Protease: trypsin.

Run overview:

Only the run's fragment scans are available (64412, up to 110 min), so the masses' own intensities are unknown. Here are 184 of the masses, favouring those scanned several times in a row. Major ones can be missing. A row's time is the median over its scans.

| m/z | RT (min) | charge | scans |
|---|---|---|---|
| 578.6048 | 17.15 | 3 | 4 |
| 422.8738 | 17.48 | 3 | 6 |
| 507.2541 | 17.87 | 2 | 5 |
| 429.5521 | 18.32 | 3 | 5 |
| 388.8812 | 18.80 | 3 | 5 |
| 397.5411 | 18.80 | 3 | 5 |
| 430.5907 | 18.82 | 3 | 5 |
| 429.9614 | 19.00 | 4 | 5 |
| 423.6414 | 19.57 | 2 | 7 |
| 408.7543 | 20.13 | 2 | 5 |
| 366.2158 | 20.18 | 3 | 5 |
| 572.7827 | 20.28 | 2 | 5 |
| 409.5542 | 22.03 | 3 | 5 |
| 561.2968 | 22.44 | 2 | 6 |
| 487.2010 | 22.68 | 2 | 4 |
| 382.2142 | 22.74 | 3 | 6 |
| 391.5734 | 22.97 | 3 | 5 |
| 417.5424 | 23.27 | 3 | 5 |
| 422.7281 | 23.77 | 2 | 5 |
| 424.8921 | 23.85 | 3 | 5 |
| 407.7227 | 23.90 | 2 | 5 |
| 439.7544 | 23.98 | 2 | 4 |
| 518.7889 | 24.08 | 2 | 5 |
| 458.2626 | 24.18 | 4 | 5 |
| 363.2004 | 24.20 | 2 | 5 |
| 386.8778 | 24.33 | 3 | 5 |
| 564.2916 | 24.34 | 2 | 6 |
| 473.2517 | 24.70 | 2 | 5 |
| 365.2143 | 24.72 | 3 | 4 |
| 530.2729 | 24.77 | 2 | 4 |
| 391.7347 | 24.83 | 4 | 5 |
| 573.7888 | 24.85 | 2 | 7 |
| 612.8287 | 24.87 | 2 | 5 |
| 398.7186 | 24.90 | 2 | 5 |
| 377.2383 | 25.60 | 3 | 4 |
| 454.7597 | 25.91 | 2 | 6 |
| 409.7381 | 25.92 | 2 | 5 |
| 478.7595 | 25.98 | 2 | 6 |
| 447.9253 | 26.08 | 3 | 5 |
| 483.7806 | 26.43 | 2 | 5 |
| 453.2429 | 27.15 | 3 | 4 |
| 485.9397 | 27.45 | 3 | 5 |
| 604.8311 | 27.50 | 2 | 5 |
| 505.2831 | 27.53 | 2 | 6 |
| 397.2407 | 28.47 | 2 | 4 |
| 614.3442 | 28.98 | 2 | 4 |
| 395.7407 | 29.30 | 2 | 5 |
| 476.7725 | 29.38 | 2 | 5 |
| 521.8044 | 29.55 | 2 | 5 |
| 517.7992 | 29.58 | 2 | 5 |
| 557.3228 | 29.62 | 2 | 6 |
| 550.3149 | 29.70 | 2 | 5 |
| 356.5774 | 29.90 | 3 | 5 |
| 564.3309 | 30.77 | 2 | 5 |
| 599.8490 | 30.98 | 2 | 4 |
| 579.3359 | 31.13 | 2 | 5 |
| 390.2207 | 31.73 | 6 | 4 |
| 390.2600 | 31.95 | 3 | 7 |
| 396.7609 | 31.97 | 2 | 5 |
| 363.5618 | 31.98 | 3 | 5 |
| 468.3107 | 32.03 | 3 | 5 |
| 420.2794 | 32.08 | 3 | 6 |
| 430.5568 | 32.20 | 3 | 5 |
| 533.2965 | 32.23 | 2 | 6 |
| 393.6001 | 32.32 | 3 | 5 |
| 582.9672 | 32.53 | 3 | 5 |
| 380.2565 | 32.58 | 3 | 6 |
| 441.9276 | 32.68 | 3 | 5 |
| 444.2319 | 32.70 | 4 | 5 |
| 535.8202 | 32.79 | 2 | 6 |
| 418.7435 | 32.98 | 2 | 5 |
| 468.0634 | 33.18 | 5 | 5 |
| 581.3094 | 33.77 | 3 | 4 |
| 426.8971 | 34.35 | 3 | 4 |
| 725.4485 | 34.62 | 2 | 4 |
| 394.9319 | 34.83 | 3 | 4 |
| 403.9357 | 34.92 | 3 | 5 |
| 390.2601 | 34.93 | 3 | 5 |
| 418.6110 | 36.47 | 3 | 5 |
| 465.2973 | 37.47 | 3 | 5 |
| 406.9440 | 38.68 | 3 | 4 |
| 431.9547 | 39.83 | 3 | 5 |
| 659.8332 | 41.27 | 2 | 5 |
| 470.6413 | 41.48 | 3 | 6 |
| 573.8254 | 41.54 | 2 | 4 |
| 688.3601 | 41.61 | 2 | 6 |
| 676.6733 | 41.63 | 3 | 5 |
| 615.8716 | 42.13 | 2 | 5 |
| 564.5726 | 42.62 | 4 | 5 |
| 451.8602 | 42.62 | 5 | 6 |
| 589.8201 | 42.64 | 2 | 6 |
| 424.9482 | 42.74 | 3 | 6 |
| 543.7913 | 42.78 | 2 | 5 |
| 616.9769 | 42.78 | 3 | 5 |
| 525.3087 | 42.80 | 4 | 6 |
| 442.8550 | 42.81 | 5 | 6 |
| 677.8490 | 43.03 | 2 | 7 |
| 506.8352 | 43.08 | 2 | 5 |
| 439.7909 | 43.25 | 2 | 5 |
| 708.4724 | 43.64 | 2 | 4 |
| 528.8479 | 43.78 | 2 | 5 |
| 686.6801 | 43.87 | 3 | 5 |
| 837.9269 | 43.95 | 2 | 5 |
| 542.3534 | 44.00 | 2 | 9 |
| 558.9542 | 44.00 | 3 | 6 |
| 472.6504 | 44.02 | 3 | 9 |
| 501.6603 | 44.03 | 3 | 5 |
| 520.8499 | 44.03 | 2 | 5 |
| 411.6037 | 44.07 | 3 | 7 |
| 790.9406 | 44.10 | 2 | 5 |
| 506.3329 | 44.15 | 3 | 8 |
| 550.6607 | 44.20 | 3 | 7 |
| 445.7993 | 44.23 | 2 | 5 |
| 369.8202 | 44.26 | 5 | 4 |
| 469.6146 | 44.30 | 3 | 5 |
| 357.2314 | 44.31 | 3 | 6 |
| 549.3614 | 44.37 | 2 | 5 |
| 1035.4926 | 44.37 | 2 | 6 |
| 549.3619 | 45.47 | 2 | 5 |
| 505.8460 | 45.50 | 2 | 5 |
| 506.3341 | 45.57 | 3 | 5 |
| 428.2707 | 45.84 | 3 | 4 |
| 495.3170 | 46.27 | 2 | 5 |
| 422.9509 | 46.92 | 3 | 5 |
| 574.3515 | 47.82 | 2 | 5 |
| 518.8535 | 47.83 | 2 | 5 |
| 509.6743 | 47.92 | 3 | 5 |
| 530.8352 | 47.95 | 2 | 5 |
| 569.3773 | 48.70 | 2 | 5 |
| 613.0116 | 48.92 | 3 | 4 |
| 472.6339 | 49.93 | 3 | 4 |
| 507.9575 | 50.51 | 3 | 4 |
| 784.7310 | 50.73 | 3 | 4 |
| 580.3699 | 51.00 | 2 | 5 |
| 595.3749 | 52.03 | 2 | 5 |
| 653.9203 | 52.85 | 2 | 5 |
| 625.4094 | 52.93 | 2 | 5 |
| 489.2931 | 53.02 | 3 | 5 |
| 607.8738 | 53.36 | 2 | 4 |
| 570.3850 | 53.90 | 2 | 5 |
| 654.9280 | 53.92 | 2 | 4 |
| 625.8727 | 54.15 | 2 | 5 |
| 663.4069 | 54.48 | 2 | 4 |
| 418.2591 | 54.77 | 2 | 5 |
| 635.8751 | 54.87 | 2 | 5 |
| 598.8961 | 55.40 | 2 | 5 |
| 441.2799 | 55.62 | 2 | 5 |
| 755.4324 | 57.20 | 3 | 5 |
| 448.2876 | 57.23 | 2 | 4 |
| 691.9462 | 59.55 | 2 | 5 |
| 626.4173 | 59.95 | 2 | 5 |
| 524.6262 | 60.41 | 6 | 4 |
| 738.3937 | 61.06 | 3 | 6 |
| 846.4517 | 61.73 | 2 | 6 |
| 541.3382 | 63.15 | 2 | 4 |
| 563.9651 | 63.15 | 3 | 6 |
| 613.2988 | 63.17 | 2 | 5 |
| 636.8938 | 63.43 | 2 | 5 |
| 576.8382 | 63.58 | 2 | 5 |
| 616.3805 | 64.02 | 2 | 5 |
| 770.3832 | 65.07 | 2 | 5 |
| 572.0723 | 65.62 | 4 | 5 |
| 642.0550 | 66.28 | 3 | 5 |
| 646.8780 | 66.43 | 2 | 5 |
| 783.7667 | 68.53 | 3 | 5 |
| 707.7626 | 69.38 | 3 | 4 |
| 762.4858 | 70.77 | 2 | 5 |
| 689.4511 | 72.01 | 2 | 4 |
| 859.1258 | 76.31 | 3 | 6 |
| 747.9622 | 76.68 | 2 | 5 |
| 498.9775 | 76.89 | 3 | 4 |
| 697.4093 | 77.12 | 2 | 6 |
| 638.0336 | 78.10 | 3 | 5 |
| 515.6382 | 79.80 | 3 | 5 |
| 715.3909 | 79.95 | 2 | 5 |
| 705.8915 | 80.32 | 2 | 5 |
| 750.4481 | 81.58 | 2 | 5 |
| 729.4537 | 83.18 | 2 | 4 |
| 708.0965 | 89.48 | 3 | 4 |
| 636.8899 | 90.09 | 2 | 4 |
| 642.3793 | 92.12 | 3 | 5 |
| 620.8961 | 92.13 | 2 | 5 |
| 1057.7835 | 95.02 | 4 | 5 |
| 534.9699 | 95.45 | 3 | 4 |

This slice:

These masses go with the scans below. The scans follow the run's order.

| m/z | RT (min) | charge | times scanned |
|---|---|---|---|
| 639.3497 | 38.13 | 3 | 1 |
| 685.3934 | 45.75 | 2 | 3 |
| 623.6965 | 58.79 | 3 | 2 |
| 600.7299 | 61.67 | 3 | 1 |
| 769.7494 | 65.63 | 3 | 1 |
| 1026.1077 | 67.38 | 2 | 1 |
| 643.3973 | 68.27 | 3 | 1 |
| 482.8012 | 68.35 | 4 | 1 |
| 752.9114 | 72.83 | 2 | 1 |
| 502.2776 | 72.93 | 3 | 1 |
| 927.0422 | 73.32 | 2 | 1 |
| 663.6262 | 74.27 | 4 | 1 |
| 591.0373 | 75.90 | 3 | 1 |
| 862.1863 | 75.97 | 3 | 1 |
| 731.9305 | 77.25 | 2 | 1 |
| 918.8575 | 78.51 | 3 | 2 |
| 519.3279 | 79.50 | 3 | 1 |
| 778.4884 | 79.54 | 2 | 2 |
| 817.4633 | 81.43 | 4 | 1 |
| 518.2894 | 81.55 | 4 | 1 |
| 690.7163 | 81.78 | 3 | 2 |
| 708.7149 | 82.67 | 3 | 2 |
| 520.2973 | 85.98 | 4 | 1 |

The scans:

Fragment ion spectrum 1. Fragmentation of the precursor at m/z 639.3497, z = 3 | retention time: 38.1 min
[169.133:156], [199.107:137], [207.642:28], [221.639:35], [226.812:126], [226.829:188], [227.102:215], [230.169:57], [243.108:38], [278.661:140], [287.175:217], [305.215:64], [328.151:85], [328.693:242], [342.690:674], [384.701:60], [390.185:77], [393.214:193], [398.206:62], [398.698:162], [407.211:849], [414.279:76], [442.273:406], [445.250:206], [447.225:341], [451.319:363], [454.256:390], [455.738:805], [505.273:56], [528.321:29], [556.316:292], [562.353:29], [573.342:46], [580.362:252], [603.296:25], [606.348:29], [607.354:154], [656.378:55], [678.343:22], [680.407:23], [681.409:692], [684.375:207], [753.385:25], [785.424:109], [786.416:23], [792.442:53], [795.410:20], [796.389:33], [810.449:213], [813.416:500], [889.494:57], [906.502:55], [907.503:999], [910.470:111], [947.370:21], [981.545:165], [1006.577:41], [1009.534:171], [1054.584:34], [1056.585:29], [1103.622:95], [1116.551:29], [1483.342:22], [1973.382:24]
Call: (tmtpro)-HNQEPVPETEK(tmtpro)
Match confidence: 0.99
Peak annotations:
907.503: y5
407.211: b4++
455.738: b5++
681.409: y3
342.690: b3++
813.416: b4
442.273: b1
454.256: y5++
451.319: y1
447.225: b5-NH3++
556.316: b2
580.362: y2
227.102: internal EP
810.449: y4
684.375: b3
445.250: y5-H2O++
1009.534: b6
981.545: a6
398.698: b4-NH3++
278.661: b2++
199.107: internal EP-CO
910.470: b5
785.424: a4
1103.622: y7
328.151: internal PET
414.279: a1
305.215: tag ion
398.206: b4-H2O++
889.494: y5-H2O
505.273: b6++
656.378: a3
792.442: y4-H2O
1006.577: y6
243.108: internal NQ
221.639: b1++
796.389: b4-NH3
562.353: y2-H2O
528.321: a2
795.410: b4-H2O

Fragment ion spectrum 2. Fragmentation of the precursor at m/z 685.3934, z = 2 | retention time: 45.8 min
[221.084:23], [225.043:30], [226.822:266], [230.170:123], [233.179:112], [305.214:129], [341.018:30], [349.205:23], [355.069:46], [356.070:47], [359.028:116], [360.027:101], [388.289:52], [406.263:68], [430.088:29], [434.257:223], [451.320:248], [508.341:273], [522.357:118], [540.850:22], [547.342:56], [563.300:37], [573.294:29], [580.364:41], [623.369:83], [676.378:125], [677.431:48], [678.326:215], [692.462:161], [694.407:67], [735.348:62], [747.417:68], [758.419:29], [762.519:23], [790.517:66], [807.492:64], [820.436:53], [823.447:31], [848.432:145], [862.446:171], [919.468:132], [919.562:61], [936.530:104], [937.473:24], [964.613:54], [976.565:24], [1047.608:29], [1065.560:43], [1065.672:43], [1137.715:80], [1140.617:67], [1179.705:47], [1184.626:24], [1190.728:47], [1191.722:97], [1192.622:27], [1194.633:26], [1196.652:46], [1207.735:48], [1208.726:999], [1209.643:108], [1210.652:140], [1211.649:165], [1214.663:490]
Call: (tmtpro)-EEDGLAK(tmtpro)
Match confidence: 0.99
Peak annotations:
451.320: y1
434.257: b1
678.326: b3
692.462: y4
848.432: b5
919.468: b6
305.214: tag ion
522.357: y2
936.530: y6
406.263: a1
807.492: y5
735.348: b4
820.436: a5
563.300: b2

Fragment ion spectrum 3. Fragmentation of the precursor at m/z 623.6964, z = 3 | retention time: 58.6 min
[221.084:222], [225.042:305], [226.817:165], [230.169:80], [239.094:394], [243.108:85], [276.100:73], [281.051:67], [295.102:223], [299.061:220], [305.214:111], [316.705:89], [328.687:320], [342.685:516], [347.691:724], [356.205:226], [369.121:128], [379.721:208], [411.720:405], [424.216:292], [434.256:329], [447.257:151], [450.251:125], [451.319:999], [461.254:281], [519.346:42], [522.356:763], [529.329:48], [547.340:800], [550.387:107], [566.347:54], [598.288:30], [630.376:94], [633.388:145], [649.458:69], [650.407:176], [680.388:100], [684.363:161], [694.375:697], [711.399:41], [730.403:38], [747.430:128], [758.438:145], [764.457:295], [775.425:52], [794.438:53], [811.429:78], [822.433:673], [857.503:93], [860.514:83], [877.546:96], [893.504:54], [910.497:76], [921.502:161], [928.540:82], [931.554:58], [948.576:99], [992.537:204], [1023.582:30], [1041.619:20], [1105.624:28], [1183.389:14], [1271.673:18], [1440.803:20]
Call: (tmtpro)-EIM(ox)QVALNQAK(tmtpro)
Match confidence: 0.99
Peak annotations:
451.319: y1
547.340: b2
522.356: y2
694.375: b3
822.433: b4
434.256: b1
764.457: y4
992.537: b6
921.502: b5
758.438: b4-CH4SO
633.388: y3-NH3
747.430: y4-NH3
305.214: tag ion
948.576: y6
877.546: y5
630.376: b3-CH4SO
857.503: b5-CH4SO
243.108: internal NQ
860.514: y5-NH3
928.540: b6-CH4SO
276.100: internal M(ox)Q
931.554: y6-NH3
893.504: a5
794.438: a4
529.329: b2-H2O
519.346: a2
1105.624: b7
1041.619: b7-CH4SO

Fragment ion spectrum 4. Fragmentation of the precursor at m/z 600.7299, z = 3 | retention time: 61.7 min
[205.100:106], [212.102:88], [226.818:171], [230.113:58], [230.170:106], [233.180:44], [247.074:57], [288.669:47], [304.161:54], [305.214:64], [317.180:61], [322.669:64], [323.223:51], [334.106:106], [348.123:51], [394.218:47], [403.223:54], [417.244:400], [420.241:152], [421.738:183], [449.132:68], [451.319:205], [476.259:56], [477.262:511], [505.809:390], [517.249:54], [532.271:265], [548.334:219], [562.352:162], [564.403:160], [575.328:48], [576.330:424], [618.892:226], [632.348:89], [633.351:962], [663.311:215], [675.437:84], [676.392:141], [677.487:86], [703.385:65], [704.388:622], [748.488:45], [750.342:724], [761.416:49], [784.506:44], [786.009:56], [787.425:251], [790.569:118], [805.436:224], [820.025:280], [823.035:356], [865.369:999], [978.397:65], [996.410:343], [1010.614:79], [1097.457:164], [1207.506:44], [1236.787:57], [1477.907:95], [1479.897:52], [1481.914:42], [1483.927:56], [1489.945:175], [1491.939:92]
Call: (tmtpro)-SK(tmtpro)ADIIIK(tmtpro)
Match confidence: 0.90
Peak annotations:
505.809: b4++
618.892: b6++
451.319: y1
562.352: b5++
564.403: y2
790.569: y4
677.487: y3
675.437: b7++
1010.614: b4
305.214: tag ion
1236.787: b6
Likely also present: (tmtpro)-DGVGATMDSMDLER/3 at m/z 600.95, with y2 304.161, y3 417.244, b2 477.262, y4 532.271, b3 576.330, b4 633.351, y5 663.311, b5 704.388, y6 750.342, b6 805.436, y7 865.369, y8 996.410, y9 1097.457

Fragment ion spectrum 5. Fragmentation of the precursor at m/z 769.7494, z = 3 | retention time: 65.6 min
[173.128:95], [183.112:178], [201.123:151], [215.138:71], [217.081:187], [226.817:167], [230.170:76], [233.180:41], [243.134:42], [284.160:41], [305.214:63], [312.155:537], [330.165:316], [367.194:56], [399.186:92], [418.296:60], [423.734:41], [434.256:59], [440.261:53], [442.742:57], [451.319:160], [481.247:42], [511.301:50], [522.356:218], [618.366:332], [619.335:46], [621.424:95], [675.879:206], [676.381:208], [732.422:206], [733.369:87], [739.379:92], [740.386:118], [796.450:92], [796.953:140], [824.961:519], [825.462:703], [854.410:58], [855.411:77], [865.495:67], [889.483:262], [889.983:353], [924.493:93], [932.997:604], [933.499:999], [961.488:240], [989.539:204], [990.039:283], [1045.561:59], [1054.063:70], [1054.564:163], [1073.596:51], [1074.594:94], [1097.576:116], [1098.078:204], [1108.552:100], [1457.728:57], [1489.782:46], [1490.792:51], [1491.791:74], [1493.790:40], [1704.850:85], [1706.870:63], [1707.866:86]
Call: ISELSEGQIDTLRDEVAK(tmtpro)
Match confidence: 0.99
Peak annotations:
933.499: y14++ iso1
825.462: y12++ iso1
932.997: y14++
312.155: b3-H2O
824.961: y12++
889.983: y13++ iso1
618.366: y8++
330.165: b3
990.039: y15++ iso1
889.483: y13++
522.356: y2
676.381: y9++ iso1
675.879: y9++
732.422: y10++
1098.078: y17++ iso1
989.539: y15++
217.081: internal SE
183.112: b2-H2O
1054.564: y16++ iso1
451.319: y1
201.123: b2
796.953: y11++ iso1
1097.576: y17++
621.424: y3
173.128: a2
924.493: y14-NH3++
796.450: y11++
215.138: internal TL
1054.063: y16++
865.495: y5
305.214: tag ion
511.301: y6++
243.134: internal EL

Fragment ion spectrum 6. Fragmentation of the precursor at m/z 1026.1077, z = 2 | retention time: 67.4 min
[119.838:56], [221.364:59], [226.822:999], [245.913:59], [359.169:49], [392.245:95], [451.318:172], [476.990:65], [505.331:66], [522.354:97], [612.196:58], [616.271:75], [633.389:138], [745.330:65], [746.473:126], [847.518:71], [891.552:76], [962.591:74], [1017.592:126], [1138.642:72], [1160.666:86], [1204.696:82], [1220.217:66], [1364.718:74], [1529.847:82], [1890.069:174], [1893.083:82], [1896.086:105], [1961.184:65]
Call: (tmtpro)-SLGALTGGQALQQAK(tmtpro)
Match confidence: 0.99
Peak annotations:
451.318: y1
633.389: b4
746.473: b5
1017.592: prec-NH3++
522.354: y2
392.245: b1
1160.666: b10
1204.696: y9
1529.847: b13
891.552: y5
962.591: y6
847.518: b6
505.331: b2

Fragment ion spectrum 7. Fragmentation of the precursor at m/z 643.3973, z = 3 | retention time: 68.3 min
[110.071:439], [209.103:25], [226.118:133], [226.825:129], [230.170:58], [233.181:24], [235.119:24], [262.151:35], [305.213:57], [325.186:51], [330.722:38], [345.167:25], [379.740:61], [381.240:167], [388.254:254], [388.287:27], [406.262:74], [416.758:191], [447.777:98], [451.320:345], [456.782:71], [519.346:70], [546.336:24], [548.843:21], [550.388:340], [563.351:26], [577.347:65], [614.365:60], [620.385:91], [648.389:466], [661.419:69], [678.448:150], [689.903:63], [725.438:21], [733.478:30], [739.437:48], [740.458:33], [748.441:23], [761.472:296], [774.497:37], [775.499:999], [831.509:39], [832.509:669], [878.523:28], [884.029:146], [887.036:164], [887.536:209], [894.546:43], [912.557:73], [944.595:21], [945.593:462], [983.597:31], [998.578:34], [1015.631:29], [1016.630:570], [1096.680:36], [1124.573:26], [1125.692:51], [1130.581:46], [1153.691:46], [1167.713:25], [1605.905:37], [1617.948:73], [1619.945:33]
Call: (tmtpro)-TIEIALAHPQVK(tmtpro)
Match confidence: 0.99
Peak annotations:
775.499: y4
832.509: b5
1016.630: b7
648.389: b3
945.593: b6
110.071: immonium H
451.320: y1
550.388: y2
761.472: b4
388.254: y4++
678.448: y3
226.118: internal PQ
406.262: b1
912.557: y5
456.782: y5++
519.346: b2
661.419: y3-NH3
577.347: b8++
689.903: b10++
379.740: y4-NH3++
305.213: tag ion
325.186: internal PQV
1125.692: a8
739.437: b11++
1153.691: b8
1096.680: y7
983.597: y6
733.478: a4
209.103: internal AH
1167.713: y8
235.119: internal HP
548.843: y7++

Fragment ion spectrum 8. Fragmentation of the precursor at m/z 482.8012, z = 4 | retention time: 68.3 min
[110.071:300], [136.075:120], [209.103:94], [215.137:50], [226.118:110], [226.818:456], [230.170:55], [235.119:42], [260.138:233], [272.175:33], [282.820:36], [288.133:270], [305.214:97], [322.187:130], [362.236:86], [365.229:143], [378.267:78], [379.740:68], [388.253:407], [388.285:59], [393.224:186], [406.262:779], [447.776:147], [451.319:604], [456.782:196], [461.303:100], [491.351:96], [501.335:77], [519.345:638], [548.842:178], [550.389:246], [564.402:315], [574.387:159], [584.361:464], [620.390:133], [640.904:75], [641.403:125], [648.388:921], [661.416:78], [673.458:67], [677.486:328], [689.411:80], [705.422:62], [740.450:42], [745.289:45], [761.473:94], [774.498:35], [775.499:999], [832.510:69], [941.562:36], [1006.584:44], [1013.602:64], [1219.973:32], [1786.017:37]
The same neutral mass as scan 7, at another charge and at about the same time. Recurring here: that scan's b4, b5, y1, y2, y4, y4++, y5++ and y7++.
Call: (tmtpro)-TIEIALAHPQVK(tmtpro)
Match confidence: 0.99
Peak annotations:
775.499: y4
648.388: b3
406.262: b1
519.345: b2
451.319: y1
584.361: y8++
388.253: y4++
110.071: immonium H
550.389: y2
456.782: y5++
393.224: internal ALAH
548.842: y7++
620.390: a3
322.187: internal LAH
226.118: internal PQ
305.214: tag ion
491.351: a2
209.103: internal AH
761.473: b4
378.267: a1
661.416: y3-NH3
501.335: b2-H2O
640.904: y9++
832.510: b5
379.740: y4-NH3++
705.422: y10++
235.119: internal HP

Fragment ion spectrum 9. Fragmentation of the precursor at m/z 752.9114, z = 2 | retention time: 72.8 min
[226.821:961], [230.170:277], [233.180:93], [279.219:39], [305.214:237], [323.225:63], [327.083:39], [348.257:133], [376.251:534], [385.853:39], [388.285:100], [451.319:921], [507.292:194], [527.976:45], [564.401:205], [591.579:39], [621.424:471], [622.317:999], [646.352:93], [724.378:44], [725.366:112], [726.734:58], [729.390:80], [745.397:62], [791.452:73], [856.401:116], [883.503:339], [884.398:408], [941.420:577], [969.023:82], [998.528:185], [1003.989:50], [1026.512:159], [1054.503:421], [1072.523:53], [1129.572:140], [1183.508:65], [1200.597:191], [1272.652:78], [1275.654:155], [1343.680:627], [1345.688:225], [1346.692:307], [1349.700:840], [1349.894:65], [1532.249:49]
Call: (tmtpro)-AMDMMGIK(tmtpro)
Match confidence: 0.99
Peak annotations:
622.317: b3
451.319: y1
941.420: b6
376.251: b1
621.424: y3
1054.503: b7
884.398: b5
883.503: y5
305.214: tag ion
564.401: y2
507.292: b2
998.528: y6
1026.512: a7
1129.572: y7
348.257: a1
856.401: a5

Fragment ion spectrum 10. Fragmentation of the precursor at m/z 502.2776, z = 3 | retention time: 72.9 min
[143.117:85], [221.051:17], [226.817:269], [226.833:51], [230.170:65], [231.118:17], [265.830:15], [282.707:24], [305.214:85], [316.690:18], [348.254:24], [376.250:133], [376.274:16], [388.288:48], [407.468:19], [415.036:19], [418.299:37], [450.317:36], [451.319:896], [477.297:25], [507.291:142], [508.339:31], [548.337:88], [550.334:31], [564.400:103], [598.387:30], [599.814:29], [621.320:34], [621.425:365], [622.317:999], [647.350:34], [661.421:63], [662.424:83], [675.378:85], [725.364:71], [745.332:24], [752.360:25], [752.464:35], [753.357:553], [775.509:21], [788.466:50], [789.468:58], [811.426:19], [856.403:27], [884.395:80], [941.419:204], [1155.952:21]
Same neutral mass as scan 9, at another charge and at about the same time. Shared peaks include that scan's b1, b2, b3, b5, b6, y1, y2 and y3.
Call: (tmtpro)-AMDMMGIK(tmtpro)
Match confidence: 0.99
Peak annotations:
622.317: b3
451.319: y1
753.357: b4
621.425: y3
941.419: b6
507.291: b2
376.250: b1
564.400: y2
305.214: tag ion
884.395: b5
725.364: a4
752.464: y4
856.403: a5
282.707: y2++
348.254: a1

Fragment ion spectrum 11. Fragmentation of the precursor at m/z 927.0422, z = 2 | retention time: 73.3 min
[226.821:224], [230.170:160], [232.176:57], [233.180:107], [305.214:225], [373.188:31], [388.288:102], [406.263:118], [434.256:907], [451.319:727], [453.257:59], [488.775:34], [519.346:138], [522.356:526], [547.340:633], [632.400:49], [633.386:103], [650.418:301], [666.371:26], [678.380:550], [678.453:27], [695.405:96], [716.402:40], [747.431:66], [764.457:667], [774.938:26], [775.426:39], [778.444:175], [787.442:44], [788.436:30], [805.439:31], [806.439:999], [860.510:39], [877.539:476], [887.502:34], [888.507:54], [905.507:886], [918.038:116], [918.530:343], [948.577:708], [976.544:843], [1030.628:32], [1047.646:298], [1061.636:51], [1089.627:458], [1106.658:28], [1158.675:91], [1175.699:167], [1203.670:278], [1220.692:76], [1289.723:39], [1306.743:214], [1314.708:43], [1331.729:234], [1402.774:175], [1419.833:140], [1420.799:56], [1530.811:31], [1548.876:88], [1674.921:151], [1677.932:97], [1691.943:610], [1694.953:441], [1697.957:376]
Relative to scan 3, this peptide measures about 16.00 Da lighter. Recurring here: scan 3's b1, b2, y1, y2, y4, y5 and y6. Shifted by that mass: that scan's b3 to 678.380, b4 to 806.439, b5 to 905.507, b6 to 976.544, b7 to 1089.627.
Call: (tmtpro)-EIMQVALNQAK(tmtpro)
Match confidence: 0.99
Peak annotations:
806.439: b4
434.256: b1
905.507: b5
976.544: b6
451.319: y1
948.577: y6
764.457: y4
547.340: b2
678.380: b3
522.356: y2
877.539: y5
1089.627: b7
918.530: prec-NH3++
650.418: y3
1047.646: y7
1203.670: b8
1331.729: b9
305.214: tag ion
1306.743: y9
778.444: a4
1402.774: b10
1175.699: y8
1419.833: y10
519.346: a2
406.263: a1
918.038: prec-H2O++
633.386: y3-NH3
1158.675: y8-NH3
747.431: y4-NH3
1061.636: a7
632.400: y3-H2O
1314.708: b9-NH3
860.510: y5-NH3
1289.723: y9-NH3
887.502: b5-H2O
1030.628: y7-NH3
373.188: internal IMQ

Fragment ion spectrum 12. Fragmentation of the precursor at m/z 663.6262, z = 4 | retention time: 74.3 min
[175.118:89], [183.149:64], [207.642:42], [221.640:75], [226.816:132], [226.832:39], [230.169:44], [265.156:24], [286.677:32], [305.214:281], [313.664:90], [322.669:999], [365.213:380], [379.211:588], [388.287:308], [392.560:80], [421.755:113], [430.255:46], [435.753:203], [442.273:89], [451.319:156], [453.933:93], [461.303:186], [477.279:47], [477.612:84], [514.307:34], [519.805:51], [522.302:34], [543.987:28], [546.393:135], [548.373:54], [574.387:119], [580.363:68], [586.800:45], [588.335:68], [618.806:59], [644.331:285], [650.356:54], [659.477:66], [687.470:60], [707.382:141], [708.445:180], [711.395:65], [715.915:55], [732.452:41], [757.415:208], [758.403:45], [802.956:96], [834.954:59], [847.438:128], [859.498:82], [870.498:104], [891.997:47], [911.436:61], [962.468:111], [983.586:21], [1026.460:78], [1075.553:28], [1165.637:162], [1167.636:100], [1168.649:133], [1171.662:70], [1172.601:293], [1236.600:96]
Call: (tmtpro)-HSDIILK(tmtpro)PLDGM(ox)GGASIFR
Match confidence: 0.99
Peak annotations:
322.669: b3++
379.211: b4++
1172.601: y12-CH4SO
644.331: b3
305.214: tag ion
757.415: b4
435.753: b5++
708.445: b7++
707.382: y7
546.393: internal LK(tmtpro)
847.438: y9-CH4SO
962.468: y10-CH4SO
870.498: b5
802.956: y13-CH4SO++
1236.600: y12
313.664: b3-H2O++
175.118: y1
442.273: b1
1026.460: y10
221.640: b1++
659.477: internal ILK(tmtpro)
911.436: y9
618.806: y12++
834.954: y13++
650.356: y6
522.302: y4
1075.553: y11-CH4SO
265.156: b2++
983.586: b6

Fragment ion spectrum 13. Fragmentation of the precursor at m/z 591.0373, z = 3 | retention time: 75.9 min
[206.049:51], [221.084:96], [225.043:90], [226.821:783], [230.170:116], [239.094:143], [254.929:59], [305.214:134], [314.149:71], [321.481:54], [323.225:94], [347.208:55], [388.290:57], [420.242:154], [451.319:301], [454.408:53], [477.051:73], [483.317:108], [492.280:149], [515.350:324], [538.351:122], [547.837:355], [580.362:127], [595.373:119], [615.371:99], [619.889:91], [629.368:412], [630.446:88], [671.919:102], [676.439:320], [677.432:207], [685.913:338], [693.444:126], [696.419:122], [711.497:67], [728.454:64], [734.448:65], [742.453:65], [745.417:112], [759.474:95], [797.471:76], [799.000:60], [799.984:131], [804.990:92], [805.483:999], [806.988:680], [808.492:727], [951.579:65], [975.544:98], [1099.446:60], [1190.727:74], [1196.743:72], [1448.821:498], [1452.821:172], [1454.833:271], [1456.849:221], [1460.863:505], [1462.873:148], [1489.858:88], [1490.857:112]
Call: (tmtpro)-DIK(tmtpro)EYIILR
Match confidence: 0.99
Peak annotations:
629.368: b5++
547.837: b4++
685.913: b6++
676.439: y8++
677.432: y5
420.242: b1
305.214: tag ion
483.317: b3++
619.889: y7++
742.453: b7++
799.000: b8++

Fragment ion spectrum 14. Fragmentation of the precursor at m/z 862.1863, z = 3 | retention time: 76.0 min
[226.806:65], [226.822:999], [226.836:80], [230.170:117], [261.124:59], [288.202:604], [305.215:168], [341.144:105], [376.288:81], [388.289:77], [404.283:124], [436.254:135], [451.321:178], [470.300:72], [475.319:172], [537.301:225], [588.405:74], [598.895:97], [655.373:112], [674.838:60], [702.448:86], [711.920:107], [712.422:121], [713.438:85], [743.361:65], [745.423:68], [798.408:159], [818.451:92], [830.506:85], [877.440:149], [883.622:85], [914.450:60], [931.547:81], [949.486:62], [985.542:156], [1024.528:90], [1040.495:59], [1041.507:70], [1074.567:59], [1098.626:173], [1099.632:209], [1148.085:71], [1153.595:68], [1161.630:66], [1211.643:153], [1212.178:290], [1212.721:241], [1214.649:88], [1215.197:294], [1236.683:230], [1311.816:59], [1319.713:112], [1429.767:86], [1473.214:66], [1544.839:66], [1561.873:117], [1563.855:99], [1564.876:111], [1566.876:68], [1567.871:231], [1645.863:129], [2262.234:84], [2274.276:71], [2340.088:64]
Call: (tmtpro)-GILNQTTQLDEALK(tmtpro)K(tmtpro)
Match confidence: 0.90
Peak annotations:
451.321: y1
475.319: b2
305.215: tag ion
598.895: y5++
702.448: b4
883.622: y2
830.506: b5
931.547: b6
588.405: b3
1311.816: y6

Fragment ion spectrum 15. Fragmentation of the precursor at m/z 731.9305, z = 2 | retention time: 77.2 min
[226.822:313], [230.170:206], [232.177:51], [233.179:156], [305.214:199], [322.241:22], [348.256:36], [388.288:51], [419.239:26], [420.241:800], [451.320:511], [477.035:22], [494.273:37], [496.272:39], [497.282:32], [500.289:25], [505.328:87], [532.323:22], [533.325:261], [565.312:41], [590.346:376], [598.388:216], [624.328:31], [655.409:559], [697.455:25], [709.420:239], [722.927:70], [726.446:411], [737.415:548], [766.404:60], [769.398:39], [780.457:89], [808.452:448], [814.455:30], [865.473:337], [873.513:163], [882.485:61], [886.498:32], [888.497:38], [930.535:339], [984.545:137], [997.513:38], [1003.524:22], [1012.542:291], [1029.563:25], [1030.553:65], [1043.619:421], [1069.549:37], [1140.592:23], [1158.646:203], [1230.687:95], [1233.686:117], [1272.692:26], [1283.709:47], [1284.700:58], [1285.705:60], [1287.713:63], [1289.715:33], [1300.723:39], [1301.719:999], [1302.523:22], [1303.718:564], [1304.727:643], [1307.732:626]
Call: (tmtpro)-DLGFAGFK(tmtpro)
Match confidence: 0.99
Peak annotations:
420.241: b1
655.409: y3
737.415: b4
451.320: y1
808.452: b5
1043.619: y7
726.446: y4
590.346: b3
930.535: y6
865.473: b6
1012.542: b7
533.325: b2
709.420: y4-NH3
598.388: y2
305.214: tag ion
873.513: y5
984.545: a7
780.457: a5
505.328: a2
722.927: prec-H2O++

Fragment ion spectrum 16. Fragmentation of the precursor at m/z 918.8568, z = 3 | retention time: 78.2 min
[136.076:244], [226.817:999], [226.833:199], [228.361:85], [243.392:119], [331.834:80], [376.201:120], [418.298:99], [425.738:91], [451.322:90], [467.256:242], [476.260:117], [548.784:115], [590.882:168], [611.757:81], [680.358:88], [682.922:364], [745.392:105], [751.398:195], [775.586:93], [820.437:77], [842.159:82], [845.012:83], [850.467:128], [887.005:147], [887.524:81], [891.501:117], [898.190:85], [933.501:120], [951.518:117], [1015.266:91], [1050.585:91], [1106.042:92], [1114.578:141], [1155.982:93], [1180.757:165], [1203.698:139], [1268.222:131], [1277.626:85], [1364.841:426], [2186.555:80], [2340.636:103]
Call: (tmtpro)-LM(ox)DAVTYYLPSPAEK(tmtpro)K(tmtpro)
Match confidence: 0.99
Peak annotations:
1364.841: y7
682.922: y7++
136.076: immonium Y
751.398: b4
590.882: y5++
1180.757: y5
1114.578: b7
850.467: b5
933.501: b6-H2O
951.518: b6
418.298: b1
1050.585: b7-CH4SO
451.322: y1
680.358: b3
1277.626: b8

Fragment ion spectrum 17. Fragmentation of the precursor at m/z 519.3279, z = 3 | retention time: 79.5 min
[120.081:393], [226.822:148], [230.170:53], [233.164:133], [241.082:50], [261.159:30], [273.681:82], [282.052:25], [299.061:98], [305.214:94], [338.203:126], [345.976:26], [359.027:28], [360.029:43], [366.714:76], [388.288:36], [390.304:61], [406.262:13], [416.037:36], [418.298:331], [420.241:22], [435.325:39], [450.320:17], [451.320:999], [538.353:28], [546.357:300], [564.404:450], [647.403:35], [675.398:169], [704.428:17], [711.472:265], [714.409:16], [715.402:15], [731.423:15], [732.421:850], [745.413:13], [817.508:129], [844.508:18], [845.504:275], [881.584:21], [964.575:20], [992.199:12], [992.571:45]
Call: (tmtpro)-LQEGIFLK(tmtpro)
Match confidence: 0.99
Peak annotations:
451.320: y1
732.421: b4
564.404: y2
120.081: immonium F
418.298: b1
546.357: b2
845.504: b5
711.472: y3
675.398: b3
233.164: internal IF-CO
817.508: a5
305.214: tag ion
390.304: a1
992.571: b6
647.403: a3
261.159: internal IF
881.584: y5
964.575: a6
704.428: a4
714.409: b4-H2O

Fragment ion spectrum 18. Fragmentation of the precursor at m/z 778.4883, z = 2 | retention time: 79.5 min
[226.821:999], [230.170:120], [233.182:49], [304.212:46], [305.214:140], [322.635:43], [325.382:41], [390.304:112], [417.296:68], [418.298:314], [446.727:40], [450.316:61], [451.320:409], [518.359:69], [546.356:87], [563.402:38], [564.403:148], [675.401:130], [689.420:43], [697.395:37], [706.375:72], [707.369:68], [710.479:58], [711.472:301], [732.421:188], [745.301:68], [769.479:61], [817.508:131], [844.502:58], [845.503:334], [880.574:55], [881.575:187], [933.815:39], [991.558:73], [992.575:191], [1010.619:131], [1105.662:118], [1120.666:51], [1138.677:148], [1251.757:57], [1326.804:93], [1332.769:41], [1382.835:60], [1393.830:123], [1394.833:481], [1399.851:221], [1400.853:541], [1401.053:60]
Same neutral mass as scan 17, in a different charge state and at about the same time. The peaks in common include scan 17's b3, b4, b5, b6, y1, y2, y3 and y5.
Call: (tmtpro)-LQEGIFLK(tmtpro)
Match confidence: 0.99
Peak annotations:
451.320: y1
845.503: b5
418.298: b1
711.472: y3
992.575: b6
732.421: b4
881.575: y5
564.403: y2
1138.677: y7
305.214: tag ion
1010.619: y6
817.508: a5
675.401: b3
1105.662: b7
390.304: a1
546.356: b2
518.359: a2
769.479: prec-H2O++
1120.666: y7-H2O

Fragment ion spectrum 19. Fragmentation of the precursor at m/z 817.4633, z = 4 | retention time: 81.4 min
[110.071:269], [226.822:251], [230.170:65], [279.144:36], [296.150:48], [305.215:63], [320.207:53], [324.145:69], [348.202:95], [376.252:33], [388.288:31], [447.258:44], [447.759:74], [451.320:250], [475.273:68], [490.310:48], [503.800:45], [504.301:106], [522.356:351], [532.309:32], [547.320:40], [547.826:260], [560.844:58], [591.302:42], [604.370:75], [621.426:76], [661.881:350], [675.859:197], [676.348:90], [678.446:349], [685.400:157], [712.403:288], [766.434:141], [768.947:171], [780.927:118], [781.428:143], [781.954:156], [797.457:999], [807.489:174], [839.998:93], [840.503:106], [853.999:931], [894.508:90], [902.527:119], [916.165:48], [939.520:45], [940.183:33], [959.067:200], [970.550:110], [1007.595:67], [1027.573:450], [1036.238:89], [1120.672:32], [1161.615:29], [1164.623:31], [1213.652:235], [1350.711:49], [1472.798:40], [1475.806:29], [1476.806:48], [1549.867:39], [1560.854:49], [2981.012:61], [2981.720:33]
Call: (tmtpro)-ANGK(tmtpro)DIDTIGIPIHWGYEGVAK(tmtpro)
Match confidence: 0.99
Peak annotations:
797.457: b10++
853.999: b11++
1027.573: y7
522.356: y2
661.881: b7++
678.446: y4
712.403: b8++
110.071: immonium H
547.826: b5++
451.320: y1
1213.652: y8
959.067: b13++
675.859: y9++
807.489: y5
768.947: b9++
685.400: b14+++
781.428: y11++ iso1
766.434: b16+++
902.527: b12++
780.927: y11++
970.550: y6
348.202: internal PIH
621.426: y3
604.370: b6++
324.145: internal HW
305.215: tag ion
1350.711: y9
1560.854: y11
296.150: internal HW-CO
490.310: b4++
939.520: b21+++
591.302: internal PIHWG
547.320: b3
376.252: b1

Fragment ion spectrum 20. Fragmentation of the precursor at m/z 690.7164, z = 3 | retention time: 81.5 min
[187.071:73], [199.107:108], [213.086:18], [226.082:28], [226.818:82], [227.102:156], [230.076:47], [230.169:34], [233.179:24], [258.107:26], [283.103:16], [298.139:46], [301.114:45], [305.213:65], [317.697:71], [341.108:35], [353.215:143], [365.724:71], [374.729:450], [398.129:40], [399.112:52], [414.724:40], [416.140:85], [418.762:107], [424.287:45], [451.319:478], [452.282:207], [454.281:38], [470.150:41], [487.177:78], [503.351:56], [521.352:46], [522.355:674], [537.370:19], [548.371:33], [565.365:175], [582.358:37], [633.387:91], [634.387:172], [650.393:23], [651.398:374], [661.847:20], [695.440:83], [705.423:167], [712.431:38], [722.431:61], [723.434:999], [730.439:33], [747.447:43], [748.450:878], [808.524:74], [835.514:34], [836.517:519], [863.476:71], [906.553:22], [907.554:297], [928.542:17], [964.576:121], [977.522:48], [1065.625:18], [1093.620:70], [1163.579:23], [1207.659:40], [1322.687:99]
Call: (tmtpro)-FLSALAGENDPEAK(tmtpro)
Match confidence: 0.99
Peak annotations:
723.434: b4
748.450: y4
522.355: y2
836.517: b5
451.319: y1
374.729: y4++
651.398: y3
907.554: b6
452.282: b1
565.365: b2
634.387: b3-H2O
705.423: b4-H2O
227.102: internal PE
964.576: b7
199.107: internal PE-CO
1322.687: b10
633.387: y3-H2O
416.140: internal GEND
695.440: a4
808.524: a5
187.071: internal GE
863.476: y5
365.724: y4-H2O++
1093.620: b8
305.213: tag ion
977.522: y6
230.076: internal ND
298.139: internal PEA
301.114: internal GEN
424.287: a1
1207.659: b9
730.439: y4-H2O
258.107: internal AGE
1163.579: y8
537.370: a2
213.086: internal DP
1065.625: a8
283.103: internal GEN-H2O

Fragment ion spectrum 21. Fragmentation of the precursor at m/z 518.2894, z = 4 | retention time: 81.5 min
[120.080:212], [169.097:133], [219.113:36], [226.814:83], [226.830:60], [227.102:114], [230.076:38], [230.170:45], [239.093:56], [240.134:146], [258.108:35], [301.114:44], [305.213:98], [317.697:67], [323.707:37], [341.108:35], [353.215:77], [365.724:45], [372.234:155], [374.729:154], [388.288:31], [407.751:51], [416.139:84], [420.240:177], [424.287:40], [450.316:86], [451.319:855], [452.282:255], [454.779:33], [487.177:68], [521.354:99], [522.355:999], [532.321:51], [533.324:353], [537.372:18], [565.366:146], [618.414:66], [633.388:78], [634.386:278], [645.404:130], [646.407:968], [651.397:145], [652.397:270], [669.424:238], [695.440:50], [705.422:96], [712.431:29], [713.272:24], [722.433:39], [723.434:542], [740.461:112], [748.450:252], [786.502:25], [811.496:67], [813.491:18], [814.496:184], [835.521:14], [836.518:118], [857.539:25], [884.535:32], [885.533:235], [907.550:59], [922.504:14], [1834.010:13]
The same neutral mass as scan 20, at another charge and at about the same time. Shared peaks include scan 20's b4, b5, b6, y1, y2, y3, y4 and y4++.
Call: (tmtpro)-FLSALAGENDPEAK(tmtpro)
Match confidence: 0.99
Peak annotations:
522.355: y2
451.319: y1
723.434: b4
634.386: b3-H2O
652.397: b3
452.282: b1
748.450: y4
120.080: immonium F
374.729: y4++
565.366: b2
651.397: y3
836.518: b5
227.102: internal PE
305.213: tag ion
705.422: b4-H2O
416.139: internal GEND
633.388: y3-H2O
907.550: b6
695.440: a4
365.724: y4-H2O++
301.114: internal GEN
424.287: a1
230.076: internal ND
258.108: internal AGE
537.372: a2

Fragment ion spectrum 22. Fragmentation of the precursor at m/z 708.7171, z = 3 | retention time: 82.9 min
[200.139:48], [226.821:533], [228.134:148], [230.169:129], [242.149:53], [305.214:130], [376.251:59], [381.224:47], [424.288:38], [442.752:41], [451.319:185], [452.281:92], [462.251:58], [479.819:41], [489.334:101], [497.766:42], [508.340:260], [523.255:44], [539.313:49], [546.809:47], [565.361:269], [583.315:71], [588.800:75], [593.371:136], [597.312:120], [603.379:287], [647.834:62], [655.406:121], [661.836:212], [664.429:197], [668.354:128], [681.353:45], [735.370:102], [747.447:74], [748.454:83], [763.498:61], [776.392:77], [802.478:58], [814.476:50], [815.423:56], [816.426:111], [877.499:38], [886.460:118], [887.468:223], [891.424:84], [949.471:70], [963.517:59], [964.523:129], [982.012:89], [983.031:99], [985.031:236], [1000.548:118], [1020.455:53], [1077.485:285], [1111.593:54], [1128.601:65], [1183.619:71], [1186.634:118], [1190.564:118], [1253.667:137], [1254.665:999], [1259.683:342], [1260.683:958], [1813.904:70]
Call: (tmtpro)-RDAFEAAQEFFGK(tmtpro)
Match confidence: 0.90
Peak annotations:
508.340: y2
661.836: b9++
451.319: y1
305.214: tag ion
655.406: y3
597.312: b8++
735.370: b10++
588.800: b8-NH3++
802.478: y4
462.251: b5++
497.766: b6++
Likely also present: (tmtpro)-FSEFALQLR/2 at m/z 707.90, with b2 539.313, b3 668.354, y6 747.447, b4 815.423, b5 886.460, y8 963.517

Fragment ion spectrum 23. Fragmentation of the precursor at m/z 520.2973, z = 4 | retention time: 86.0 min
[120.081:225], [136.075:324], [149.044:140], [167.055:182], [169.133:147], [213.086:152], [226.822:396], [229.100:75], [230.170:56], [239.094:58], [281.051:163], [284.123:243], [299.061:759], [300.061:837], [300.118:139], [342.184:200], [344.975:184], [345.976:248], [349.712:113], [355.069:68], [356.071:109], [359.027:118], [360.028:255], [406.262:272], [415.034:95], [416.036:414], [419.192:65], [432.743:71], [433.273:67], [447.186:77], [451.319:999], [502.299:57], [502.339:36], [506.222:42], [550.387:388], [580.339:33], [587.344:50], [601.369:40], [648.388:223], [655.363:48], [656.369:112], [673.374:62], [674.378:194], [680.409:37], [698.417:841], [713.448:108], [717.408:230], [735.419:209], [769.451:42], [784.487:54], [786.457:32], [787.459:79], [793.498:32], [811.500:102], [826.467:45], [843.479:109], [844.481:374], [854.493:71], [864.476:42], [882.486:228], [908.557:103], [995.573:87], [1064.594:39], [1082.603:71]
Call: (tmtpro)-TIESFLSPDAYVK(tmtpro)
Match confidence: 0.99
Peak annotations:
451.319: y1
550.387: y2
136.075: immonium Y
406.262: b1
284.123: internal PDA
717.408: b4-H2O
882.486: b5
120.081: immonium F
648.388: b3
735.419: b4
300.118: internal SPD
713.448: y3
995.573: b6
447.186: internal PDAY
1082.603: b7
854.493: a5
784.487: y4
864.476: b5-H2O
1064.594: b7-H2O

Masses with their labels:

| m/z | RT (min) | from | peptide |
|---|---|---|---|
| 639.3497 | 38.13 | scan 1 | (tmtpro)-HNQEPVPETEK(tmtpro) |
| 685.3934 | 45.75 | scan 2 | (tmtpro)-EEDGLAK(tmtpro) |
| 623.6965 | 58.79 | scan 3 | (tmtpro)-EIM(ox)QVALNQAK(tmtpro) |
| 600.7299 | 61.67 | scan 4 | (tmtpro)-SK(tmtpro)ADIIIK(tmtpro) |
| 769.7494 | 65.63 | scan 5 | ISELSEGQIDTLRDEVAK(tmtpro) |
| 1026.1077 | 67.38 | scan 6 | (tmtpro)-SLGALTGGQALQQAK(tmtpro) |
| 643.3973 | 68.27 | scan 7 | (tmtpro)-TIEIALAHPQVK(tmtpro) |
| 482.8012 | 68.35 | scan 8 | (tmtpro)-TIEIALAHPQVK(tmtpro) |
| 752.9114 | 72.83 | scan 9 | (tmtpro)-AMDMMGIK(tmtpro) |
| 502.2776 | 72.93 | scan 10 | (tmtpro)-AMDMMGIK(tmtpro) |
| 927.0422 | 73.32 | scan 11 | (tmtpro)-EIMQVALNQAK(tmtpro) |
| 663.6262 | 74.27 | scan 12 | (tmtpro)-HSDIILK(tmtpro)PLDGM(ox)GGASIFR |
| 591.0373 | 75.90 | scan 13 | (tmtpro)-DIK(tmtpro)EYIILR |
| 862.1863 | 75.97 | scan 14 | (tmtpro)-GILNQTTQLDEALK(tmtpro)K(tmtpro) |
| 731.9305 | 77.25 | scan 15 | (tmtpro)-DLGFAGFK(tmtpro) |
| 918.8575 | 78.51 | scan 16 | (tmtpro)-LM(ox)DAVTYYLPSPAEK(tmtpro)K(tmtpro) |
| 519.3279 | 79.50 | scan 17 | (tmtpro)-LQEGIFLK(tmtpro) |
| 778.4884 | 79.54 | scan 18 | (tmtpro)-LQEGIFLK(tmtpro) |
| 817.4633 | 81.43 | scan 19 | (tmtpro)-ANGK(tmtpro)DIDTIGIPIHWGYEGVAK(tmtpro) |
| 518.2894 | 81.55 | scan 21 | (tmtpro)-FLSALAGENDPEAK(tmtpro) |
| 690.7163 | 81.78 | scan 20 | (tmtpro)-FLSALAGENDPEAK(tmtpro) |
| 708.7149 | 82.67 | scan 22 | (tmtpro)-RDAFEAAQEFFGK(tmtpro) |
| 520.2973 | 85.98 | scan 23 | (tmtpro)-TIESFLSPDAYVK(tmtpro) |